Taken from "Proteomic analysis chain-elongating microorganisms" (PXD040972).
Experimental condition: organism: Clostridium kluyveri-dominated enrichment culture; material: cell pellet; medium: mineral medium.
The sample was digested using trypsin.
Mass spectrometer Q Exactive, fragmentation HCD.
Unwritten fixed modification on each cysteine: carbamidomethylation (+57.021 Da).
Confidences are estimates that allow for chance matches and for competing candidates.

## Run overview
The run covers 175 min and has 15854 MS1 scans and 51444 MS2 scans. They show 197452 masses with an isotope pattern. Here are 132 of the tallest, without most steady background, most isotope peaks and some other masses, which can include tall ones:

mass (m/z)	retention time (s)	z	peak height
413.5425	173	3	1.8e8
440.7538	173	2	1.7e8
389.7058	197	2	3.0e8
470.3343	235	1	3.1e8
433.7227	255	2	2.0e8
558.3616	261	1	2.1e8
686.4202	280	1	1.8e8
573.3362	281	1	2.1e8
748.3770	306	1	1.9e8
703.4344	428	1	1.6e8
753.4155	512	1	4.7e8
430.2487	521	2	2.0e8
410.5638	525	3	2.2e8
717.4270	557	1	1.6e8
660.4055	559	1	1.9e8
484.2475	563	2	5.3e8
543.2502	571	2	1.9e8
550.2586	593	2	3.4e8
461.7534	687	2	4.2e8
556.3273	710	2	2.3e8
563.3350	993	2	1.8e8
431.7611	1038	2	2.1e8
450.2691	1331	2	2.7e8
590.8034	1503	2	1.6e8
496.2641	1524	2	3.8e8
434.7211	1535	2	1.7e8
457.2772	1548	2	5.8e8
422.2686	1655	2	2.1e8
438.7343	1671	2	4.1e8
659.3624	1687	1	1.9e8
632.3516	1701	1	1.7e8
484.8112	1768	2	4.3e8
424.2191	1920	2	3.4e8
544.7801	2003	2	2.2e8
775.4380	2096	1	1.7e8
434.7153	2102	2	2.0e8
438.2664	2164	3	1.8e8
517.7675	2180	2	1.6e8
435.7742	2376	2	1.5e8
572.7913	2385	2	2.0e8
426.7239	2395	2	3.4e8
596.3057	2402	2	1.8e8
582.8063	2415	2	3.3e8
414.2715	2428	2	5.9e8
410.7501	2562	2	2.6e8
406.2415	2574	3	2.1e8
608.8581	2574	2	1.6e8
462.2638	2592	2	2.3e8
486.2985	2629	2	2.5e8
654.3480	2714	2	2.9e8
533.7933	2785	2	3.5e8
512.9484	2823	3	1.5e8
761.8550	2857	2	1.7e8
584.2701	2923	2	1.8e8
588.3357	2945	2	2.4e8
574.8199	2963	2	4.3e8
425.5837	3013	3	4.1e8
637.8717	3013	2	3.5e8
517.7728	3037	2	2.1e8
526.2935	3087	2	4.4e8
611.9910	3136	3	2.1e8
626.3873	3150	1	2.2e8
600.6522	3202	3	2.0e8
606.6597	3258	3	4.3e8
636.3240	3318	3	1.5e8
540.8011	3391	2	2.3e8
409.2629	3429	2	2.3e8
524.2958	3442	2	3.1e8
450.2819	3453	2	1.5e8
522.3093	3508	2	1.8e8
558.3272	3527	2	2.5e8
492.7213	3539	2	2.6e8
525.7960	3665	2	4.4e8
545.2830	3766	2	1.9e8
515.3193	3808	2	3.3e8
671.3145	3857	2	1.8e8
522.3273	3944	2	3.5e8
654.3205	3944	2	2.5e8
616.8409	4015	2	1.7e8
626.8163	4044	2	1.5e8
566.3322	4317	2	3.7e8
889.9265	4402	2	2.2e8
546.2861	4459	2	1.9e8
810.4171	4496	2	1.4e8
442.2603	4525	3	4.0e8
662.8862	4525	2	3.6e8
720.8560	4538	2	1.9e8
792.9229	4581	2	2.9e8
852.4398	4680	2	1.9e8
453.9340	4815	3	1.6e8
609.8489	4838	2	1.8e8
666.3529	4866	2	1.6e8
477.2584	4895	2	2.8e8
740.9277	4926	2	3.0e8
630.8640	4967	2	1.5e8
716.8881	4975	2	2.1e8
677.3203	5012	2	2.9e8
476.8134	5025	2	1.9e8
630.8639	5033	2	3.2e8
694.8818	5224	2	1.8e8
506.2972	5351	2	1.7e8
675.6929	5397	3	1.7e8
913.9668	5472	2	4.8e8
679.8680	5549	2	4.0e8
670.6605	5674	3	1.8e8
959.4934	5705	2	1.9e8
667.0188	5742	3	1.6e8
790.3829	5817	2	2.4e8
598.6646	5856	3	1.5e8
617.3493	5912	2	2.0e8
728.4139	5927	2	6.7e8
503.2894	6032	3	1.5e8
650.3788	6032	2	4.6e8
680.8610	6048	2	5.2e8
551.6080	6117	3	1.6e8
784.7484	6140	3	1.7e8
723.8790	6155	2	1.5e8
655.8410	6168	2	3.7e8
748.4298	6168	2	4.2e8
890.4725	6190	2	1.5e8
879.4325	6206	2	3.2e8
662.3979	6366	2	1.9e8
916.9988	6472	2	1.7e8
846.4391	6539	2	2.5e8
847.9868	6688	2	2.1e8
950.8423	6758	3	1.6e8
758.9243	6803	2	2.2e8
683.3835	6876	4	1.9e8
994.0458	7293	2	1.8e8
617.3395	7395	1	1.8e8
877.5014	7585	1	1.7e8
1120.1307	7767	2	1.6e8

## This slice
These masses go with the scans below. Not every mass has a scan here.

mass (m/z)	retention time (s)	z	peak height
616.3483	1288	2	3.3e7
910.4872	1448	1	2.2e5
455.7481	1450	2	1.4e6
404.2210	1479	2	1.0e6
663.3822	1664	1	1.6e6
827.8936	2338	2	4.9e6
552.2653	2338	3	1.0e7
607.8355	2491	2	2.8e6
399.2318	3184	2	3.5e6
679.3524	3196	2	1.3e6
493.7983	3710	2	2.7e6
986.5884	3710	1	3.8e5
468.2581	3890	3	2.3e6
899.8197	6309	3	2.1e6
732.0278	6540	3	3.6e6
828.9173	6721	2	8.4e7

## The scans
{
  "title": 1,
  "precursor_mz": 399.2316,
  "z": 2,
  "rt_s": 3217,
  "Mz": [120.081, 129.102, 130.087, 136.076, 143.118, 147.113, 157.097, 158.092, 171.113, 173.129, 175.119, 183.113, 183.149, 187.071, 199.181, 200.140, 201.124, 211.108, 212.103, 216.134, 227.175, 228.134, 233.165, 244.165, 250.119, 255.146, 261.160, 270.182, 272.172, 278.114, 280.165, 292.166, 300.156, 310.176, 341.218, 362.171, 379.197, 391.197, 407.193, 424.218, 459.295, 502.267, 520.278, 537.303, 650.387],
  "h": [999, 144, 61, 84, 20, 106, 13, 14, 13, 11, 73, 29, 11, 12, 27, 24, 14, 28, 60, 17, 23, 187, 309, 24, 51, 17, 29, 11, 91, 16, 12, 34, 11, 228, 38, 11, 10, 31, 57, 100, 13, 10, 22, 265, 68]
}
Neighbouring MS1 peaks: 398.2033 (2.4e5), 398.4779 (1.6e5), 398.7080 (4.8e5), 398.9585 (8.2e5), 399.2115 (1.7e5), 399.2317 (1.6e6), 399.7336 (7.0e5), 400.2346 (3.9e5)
Assignment: not identified

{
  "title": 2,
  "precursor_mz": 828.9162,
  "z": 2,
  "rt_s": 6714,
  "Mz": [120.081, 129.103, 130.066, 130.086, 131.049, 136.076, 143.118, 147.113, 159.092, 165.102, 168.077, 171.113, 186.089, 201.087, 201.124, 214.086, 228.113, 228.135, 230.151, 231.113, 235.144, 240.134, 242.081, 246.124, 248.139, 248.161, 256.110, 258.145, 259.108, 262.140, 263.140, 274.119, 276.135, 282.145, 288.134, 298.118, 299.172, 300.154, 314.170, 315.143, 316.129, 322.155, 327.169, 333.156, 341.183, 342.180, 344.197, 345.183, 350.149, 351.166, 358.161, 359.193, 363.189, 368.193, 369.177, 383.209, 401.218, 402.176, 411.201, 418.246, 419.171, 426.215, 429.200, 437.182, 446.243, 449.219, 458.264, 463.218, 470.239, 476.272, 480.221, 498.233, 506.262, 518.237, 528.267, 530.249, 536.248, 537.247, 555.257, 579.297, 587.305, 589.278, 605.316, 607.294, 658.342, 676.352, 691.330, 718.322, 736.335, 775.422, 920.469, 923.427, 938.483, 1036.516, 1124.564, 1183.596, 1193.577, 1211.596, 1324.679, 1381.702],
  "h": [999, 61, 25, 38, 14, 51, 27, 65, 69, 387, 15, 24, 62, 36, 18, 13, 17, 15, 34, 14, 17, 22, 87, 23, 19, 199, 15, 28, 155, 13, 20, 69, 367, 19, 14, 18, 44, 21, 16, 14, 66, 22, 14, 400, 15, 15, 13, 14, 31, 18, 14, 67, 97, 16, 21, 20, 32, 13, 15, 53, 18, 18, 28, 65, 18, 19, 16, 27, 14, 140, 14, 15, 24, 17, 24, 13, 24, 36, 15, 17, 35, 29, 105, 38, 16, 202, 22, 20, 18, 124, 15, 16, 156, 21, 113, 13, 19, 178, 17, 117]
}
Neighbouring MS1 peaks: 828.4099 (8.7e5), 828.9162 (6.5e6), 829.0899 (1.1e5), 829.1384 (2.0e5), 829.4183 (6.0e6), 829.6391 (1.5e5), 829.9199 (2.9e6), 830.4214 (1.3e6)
Assignment: GSLNTFLNAMTFPDK selected as M+1, probability 65% or GSLN[Deamidated]TFLNAMTFPDK, probability 5%
Peak labels under the best match:
147.113	y1
262.140	y2
359.193	y3
506.262	y4
923.427	y8
1036.516	y9
258.145	b3
129.103	y1-H2O
130.086	y1-NH3
341.183	y3-H2O
691.330	y12-NH3²⁺
240.134	b3-H2O
230.151	a3
299.172	internal-LNA
446.243	internal-FLNA
120.081	imm. F

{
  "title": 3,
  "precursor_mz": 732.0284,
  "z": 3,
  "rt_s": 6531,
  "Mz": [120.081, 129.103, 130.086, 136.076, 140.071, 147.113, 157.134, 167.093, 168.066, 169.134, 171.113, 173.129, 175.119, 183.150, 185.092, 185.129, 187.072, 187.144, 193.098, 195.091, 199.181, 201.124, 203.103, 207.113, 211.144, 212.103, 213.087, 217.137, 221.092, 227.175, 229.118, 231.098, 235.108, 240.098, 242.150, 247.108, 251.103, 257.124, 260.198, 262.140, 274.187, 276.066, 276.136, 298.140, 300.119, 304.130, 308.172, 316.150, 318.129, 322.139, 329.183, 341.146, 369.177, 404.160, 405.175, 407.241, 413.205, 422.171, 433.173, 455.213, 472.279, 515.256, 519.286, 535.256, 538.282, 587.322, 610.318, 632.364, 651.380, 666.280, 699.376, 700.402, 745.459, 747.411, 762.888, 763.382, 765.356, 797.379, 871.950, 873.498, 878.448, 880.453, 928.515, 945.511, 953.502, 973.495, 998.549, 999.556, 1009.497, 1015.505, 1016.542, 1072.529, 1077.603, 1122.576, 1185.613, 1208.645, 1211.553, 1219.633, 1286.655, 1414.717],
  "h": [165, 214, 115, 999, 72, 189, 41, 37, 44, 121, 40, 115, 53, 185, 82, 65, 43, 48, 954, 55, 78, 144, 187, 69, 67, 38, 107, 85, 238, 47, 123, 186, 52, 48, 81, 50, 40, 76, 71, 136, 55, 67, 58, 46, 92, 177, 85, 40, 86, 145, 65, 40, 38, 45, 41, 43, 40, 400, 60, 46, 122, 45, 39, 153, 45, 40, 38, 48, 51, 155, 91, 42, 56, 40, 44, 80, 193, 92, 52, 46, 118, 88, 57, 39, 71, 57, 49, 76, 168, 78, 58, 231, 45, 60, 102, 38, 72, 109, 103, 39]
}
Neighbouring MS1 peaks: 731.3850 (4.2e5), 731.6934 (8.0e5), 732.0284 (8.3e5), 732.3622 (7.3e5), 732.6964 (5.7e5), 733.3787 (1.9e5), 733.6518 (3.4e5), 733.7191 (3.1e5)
Assignment: GYTESLQQTIGHIVMICDK selected as M+1, probability 99%
Peak labels:
147.113	y1
262.140	y2
422.171	y3
535.256	y4
878.448	y7
1015.505	y8
1072.529	y9
1185.613	y10
1286.655	y11
1414.717	y12
871.950	y15²⁺
221.092	b2
322.139	b3
129.103	y1-H2O
130.086	y1-NH3
404.160	y3-H2O
762.888	y13-H2O²⁺
763.382	y13-NH3²⁺
304.130	b3-H2O
433.173	b4-H2O
193.098	a2
171.113	internal-IG
173.129	internal-SL-CO
201.124	internal-SL
203.103	internal-TE-CO
213.087	internal-TE-H2O
231.098	internal-TE
242.150	internal-LQ
257.124	internal-QQ
276.066	internal-CD
300.119	internal-TES-H2O
308.172	internal-IGH
318.129	internal-TES
329.183	internal-SLQ
407.241	internal-GHIV
136.076	imm. Y

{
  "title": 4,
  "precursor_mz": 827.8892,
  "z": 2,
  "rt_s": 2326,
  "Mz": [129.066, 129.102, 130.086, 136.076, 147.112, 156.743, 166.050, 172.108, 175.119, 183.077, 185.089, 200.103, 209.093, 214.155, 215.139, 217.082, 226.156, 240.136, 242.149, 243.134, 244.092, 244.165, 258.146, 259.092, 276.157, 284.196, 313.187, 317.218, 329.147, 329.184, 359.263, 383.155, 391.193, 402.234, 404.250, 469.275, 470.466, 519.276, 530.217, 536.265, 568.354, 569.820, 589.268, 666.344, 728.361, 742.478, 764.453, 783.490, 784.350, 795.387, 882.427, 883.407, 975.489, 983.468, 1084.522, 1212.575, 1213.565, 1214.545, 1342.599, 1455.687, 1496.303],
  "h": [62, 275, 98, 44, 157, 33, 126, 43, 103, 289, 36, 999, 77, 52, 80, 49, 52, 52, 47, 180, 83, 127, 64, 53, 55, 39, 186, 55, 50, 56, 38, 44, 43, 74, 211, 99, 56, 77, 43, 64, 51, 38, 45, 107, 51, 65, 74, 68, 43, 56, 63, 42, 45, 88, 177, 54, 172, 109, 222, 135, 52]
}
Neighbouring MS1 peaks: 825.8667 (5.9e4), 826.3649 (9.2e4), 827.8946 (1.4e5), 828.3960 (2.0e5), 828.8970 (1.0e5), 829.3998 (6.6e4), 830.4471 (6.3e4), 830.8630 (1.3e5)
Assignment: AQIEETTSEFDKEK, probability 90%
Peak labels:
147.112	y1
276.157	y2
404.250	y3
519.276	y4
666.344	y5
795.387	y6
882.427	y7
983.468	y8
1084.522	y9
1213.565	y10
1342.599	y11
1455.687	y12
200.103	b2
313.187	b3
129.102	y1-H2O
130.086	y1-NH3
258.146	y2-H2O
183.077	b2-NH3
172.108	a2
214.155	internal-QI-CO
215.139	internal-IE-CO
217.082	internal-SE
242.149	internal-QI
243.134	internal-IE
259.092	internal-EE

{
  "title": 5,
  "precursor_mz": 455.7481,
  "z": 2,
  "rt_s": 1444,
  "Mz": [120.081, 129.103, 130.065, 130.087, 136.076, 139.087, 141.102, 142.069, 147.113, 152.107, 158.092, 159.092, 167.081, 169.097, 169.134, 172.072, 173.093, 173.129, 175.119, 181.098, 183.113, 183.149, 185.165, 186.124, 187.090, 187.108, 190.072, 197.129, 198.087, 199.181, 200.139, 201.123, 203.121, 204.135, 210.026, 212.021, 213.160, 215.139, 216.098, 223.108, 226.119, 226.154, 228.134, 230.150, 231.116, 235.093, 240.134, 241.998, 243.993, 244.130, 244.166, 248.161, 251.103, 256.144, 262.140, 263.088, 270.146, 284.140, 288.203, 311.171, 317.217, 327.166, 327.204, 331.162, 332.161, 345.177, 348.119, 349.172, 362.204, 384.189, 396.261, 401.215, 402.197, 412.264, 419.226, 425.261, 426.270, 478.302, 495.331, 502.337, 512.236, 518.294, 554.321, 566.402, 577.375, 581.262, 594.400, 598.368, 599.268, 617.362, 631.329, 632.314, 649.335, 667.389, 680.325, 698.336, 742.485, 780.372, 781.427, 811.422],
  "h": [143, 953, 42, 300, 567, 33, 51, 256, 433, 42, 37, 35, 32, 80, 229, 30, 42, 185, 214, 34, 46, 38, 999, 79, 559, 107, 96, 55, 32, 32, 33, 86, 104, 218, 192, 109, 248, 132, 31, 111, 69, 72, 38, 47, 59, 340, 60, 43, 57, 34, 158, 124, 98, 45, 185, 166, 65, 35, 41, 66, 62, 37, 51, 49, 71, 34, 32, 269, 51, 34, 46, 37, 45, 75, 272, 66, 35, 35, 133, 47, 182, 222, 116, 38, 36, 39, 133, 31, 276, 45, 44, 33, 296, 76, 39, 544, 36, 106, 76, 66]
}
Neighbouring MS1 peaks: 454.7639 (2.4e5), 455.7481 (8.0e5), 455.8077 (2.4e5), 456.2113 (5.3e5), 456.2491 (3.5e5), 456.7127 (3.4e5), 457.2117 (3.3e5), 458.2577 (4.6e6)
Assignment: VIVSYSDK, probability 99%
Peak labels:
147.113	y1
262.140	y2
349.172	y3
512.236	y4
599.268	y5
698.336	y6
811.422	y7
213.160	b2
129.103	y1-H2O
130.087	y1-NH3
244.130	y2-H2O
331.162	y3-H2O
581.262	y5-H2O
680.325	y6-H2O
185.165	a2
136.076	imm. Y

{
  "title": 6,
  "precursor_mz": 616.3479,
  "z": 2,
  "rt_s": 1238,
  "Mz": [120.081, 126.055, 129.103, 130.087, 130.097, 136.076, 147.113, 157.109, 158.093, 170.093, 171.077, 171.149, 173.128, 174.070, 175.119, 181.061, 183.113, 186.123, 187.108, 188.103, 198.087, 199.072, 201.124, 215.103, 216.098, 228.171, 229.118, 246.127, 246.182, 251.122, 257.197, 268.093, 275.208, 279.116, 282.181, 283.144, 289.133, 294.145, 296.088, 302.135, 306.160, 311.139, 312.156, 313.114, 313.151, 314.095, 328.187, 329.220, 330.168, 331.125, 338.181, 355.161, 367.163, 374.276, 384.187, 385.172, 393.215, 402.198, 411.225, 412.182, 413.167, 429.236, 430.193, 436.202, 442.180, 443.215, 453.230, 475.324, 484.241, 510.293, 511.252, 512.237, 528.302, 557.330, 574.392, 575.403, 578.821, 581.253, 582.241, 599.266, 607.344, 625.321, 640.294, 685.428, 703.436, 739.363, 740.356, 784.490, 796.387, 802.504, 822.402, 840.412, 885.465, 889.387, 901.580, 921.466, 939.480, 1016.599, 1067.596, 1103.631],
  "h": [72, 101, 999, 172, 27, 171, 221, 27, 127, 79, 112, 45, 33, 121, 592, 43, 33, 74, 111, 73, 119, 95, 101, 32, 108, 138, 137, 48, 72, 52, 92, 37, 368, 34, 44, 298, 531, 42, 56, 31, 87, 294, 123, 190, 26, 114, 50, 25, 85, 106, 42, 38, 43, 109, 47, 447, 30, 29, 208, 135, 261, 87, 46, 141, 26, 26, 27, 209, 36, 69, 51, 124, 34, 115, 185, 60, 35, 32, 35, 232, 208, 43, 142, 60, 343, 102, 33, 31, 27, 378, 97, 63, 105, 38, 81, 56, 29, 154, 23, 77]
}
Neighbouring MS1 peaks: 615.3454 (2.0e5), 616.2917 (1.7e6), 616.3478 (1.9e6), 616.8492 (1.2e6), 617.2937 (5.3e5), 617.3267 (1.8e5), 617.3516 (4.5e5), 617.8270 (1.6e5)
Assignment: QSDVVEVTVKK, probability 99%
Peak labels:
147.113	y1
275.208	y2
374.276	y3
475.324	y4
574.392	y5
703.436	y6
802.504	y7
901.580	y8
1016.599	y9
1103.631	y10
216.098	b2
331.125	b3
430.193	b4
129.103	y1-H2O
130.087	y1-NH3
257.197	y2-H2O
685.428	y6-H2O
784.490	y7-H2O
198.087	b2-H2O
199.072	b2-NH3
313.114	b3-H2O
314.095	b3-NH3
412.182	b4-H2O
413.167	b4-NH3
511.252	b5-H2O
512.237	b5-NH3
640.294	b6-H2O
739.363	b7-H2O
840.412	b8-H2O
939.480	b9-H2O
188.103	a2
402.198	a4
607.344	p-H2O²⁺
302.135	internal-SDV
312.156	internal-EVT-H2O
328.187	internal-VVE
329.220	internal-TVK
330.168	internal-EVT
429.236	internal-VEVT
443.215	internal-DVVE

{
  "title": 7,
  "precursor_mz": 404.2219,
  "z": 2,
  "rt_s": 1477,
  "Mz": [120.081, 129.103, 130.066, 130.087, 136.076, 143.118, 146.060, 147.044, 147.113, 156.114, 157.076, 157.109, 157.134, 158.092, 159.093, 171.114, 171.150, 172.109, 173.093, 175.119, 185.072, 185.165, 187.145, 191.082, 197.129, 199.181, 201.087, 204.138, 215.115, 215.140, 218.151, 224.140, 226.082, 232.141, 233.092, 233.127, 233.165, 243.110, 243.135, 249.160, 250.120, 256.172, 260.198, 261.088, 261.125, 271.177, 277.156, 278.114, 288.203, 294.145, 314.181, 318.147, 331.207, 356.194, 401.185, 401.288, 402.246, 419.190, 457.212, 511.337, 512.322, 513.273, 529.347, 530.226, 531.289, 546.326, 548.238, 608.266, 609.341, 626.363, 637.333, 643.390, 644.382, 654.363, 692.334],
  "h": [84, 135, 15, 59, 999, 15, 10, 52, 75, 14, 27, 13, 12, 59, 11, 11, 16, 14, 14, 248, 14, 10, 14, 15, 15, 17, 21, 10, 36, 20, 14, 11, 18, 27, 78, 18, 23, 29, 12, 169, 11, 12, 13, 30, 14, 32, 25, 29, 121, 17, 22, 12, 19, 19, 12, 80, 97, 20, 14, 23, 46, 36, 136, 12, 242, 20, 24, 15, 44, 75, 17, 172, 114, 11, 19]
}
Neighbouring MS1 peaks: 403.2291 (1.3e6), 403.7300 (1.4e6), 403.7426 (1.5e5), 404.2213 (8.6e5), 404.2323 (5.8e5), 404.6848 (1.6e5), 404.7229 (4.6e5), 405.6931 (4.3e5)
Assignment: YLEAVGR, probability 90%
Peak labels:
175.119	y1
232.141	y2
331.207	y3
402.246	y4
531.289	y5
277.156	b2
157.109	y1-H2O
158.092	y1-NH3
215.115	y2-NH3
314.181	y3-NH3
626.363	y6-H2O
249.160	a2
143.118	internal-AV-CO
171.114	internal-AV
173.093	internal-EA-CO
201.087	internal-EA
215.140	internal-LE-CO
243.135	internal-LE
136.076	imm. Y

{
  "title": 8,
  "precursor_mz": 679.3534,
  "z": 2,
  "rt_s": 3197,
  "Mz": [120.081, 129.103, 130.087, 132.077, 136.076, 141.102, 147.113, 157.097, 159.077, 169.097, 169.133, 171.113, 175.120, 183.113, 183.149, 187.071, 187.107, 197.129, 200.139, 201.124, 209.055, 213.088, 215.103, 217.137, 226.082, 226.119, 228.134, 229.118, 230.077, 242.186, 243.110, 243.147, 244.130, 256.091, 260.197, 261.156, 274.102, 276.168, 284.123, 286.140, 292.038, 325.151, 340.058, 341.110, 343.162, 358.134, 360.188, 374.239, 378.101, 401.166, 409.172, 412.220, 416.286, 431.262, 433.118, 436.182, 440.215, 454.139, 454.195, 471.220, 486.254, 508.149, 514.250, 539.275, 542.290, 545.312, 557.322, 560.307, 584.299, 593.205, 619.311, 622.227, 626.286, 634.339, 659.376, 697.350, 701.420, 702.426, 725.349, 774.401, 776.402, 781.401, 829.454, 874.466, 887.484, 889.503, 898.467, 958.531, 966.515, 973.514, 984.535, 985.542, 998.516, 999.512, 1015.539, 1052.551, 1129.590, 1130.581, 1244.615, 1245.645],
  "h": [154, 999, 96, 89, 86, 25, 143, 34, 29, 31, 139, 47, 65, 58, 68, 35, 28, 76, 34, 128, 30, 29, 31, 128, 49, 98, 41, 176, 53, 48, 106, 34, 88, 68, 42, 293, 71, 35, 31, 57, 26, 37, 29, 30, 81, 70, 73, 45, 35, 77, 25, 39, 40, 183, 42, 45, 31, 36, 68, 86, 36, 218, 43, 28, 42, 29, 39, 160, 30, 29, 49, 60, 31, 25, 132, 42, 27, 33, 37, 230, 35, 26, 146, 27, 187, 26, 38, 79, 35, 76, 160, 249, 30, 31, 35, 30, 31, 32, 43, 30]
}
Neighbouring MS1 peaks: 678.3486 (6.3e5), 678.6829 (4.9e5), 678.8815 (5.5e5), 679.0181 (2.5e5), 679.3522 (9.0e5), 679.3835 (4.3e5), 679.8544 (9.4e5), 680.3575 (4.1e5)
Assignment: IDNQLDVEGINK, probability 99%
Peak labels:
147.113	y1
261.156	y2
374.239	y3
431.262	y4
560.307	y5
659.376	y6
774.401	y7
887.484	y8
1015.539	y9
1129.590	y10
1244.615	y11
229.118	b2
343.162	b3
471.220	b4
584.299	b5
129.103	y1-H2O
130.087	y1-NH3
243.147	y2-H2O
244.130	y2-NH3
542.290	y5-H2O
998.516	y9-NH3
325.151	b3-H2O
454.195	b4-NH3
201.124	a2
286.140	internal-VEG
358.134	internal-DNQ
401.166	internal-DVEG
999.512	y9-NH3+i

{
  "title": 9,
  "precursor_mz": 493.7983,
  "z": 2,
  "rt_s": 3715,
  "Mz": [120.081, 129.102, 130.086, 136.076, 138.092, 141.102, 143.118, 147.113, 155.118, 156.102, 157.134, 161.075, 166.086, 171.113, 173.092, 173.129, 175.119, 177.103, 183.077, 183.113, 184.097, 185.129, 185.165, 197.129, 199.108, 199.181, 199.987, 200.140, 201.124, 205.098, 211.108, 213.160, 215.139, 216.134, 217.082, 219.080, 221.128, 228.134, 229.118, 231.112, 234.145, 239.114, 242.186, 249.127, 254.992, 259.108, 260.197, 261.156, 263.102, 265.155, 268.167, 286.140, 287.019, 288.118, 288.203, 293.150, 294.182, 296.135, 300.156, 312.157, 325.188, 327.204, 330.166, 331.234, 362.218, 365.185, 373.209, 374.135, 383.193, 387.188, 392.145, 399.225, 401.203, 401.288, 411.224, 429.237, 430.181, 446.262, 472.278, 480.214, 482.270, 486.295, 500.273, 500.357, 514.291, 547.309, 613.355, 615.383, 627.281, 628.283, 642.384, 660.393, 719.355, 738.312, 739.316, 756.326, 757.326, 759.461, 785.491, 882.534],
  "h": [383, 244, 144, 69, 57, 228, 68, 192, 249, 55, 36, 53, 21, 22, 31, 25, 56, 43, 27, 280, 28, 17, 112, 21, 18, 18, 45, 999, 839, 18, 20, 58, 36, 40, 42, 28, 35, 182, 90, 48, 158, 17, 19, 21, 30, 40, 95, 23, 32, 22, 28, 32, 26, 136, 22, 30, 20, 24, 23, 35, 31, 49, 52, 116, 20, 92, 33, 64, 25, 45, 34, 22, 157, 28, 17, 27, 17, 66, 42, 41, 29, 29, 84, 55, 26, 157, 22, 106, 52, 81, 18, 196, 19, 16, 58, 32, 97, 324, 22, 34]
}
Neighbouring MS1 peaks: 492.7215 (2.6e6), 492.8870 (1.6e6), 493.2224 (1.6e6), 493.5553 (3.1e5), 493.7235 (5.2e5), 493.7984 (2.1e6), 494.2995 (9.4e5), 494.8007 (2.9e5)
Assignment: NIVLTDALK, probability 99%
Peak labels:
147.113	y1
260.197	y2
331.234	y3
446.262	y4
547.309	y5
660.393	y6
759.461	y7
228.134	b2
327.204	b3
129.102	y1-H2O
130.086	y1-NH3
242.186	y2-H2O
429.237	y4-NH3
265.155	y5-H2O²⁺
642.384	y6-H2O
211.108	b2-NH3
200.140	a2
288.118	internal-TDA
300.156	internal-DAL
312.157	internal-LTD-H2O
330.166	internal-LTD
401.203	internal-LTDA

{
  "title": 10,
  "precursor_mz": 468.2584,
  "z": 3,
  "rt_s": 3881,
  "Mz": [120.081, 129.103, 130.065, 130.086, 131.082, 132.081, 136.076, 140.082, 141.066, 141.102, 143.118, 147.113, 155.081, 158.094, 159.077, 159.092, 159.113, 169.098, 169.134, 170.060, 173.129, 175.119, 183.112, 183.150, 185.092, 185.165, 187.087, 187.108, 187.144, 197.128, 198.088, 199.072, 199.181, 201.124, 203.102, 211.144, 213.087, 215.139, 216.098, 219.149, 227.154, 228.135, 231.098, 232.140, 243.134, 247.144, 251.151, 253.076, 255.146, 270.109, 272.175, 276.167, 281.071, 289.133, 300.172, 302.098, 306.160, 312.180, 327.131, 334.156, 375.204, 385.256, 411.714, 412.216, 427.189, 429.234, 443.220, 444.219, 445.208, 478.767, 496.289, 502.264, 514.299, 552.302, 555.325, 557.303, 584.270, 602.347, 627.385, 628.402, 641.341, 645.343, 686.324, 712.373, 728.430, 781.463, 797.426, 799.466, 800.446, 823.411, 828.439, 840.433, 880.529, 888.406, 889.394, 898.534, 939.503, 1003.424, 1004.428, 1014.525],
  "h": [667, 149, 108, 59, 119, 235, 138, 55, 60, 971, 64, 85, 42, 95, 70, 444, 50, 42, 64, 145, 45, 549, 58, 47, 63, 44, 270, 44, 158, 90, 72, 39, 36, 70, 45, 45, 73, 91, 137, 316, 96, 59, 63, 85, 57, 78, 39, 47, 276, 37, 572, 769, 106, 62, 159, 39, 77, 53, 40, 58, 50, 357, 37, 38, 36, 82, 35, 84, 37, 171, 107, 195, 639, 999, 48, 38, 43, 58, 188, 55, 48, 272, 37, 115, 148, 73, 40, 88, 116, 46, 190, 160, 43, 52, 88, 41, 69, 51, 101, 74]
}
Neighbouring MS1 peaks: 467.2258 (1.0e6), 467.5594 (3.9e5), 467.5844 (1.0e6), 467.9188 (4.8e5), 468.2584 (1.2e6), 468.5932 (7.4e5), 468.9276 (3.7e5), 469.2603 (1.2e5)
Assignment: LWFVQARPETR, probability 99%
Peak labels:
175.119	y1
276.167	y2
502.264	y4
429.234	y7²⁺
478.767	y8²⁺
552.302	y9²⁺
645.343	y10²⁺
300.172	b2
158.094	y1-NH3
641.341	y5-NH3
712.373	y6-NH3
840.433	y7-NH3
939.503	y8-NH3
272.175	a2
375.204	internal-FVQ
120.081	imm. F
159.092	imm. W

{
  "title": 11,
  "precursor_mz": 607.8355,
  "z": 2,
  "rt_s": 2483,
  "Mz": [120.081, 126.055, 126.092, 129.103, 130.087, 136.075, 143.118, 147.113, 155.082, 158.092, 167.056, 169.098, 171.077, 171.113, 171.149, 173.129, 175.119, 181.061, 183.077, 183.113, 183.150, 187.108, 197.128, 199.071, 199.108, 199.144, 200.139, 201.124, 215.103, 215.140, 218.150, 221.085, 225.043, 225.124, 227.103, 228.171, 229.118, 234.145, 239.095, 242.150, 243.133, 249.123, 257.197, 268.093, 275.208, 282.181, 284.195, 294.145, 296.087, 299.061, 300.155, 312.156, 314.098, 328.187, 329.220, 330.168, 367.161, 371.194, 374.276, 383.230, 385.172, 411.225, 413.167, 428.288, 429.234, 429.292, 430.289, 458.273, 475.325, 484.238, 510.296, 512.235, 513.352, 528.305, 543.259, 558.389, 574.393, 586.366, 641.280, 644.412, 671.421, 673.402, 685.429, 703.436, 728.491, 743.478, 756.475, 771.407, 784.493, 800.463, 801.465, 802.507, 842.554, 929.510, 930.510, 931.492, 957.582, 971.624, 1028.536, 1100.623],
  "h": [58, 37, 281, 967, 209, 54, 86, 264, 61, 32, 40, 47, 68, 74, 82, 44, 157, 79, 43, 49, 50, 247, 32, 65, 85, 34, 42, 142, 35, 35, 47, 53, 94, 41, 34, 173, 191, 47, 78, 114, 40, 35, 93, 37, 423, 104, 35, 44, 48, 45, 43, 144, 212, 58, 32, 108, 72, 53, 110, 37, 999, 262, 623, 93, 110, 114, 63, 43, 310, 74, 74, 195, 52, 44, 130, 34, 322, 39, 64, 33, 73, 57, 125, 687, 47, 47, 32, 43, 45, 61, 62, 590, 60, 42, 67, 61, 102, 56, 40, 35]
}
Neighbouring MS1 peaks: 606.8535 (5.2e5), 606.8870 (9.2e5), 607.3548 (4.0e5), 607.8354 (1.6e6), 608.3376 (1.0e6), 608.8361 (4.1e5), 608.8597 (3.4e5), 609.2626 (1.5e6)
Relative to scan 6, this peptide measures about 17.02 Da lighter. Shared peaks include scan 6's y1, y2, y3, y4, y5, y6 and y7. Shifted by that mass: scan 6's b2 to 199.071, b3 to 314.098, b4 to 413.167.
Assignment: [Gln->pyro-Glu]-QSDVVEVTVKK, probability 99%
Peak labels:
147.113	y1
275.208	y2
374.276	y3
475.325	y4
574.393	y5
703.436	y6
802.507	y7
199.071	b2
314.098	b3
413.167	b4
512.235	b5
641.280	b6
129.103	y1-H2O
130.087	y1-NH3
257.197	y2-H2O
685.429	y6-H2O
784.493	y7-H2O
181.061	b2-H2O
296.087	b3-H2O
171.077	a2
385.172	a4
484.238	a5
312.156	internal-EVT-H2O
328.187	internal-VVE
329.220	internal-TVK
330.168	internal-EVT
428.288	internal-VTVK
429.234	internal-VEVT

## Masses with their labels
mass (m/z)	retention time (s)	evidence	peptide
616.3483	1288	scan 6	QSDVVEVTVKK
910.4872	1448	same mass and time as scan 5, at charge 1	VIVSYSDK
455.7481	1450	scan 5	VIVSYSDK
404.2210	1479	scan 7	YLEAVGR
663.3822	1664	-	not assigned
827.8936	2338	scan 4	AQIEETTSEFDKEK
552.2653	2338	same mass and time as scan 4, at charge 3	AQIEETTSEFDKEK
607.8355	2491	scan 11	[Gln->pyro-Glu]-QSDVVEVTVKK
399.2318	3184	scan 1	not assigned
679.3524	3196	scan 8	IDNQLDVEGINK
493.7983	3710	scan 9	NIVLTDALK
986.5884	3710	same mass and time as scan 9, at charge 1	NIVLTDALK
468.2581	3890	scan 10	LWFVQARPETR
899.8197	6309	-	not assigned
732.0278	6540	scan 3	GYTESLQQTIGHIVMICDK selected as M+1
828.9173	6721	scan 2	GSLNTFLNAMTFPDK selected as M+1 (uncertain)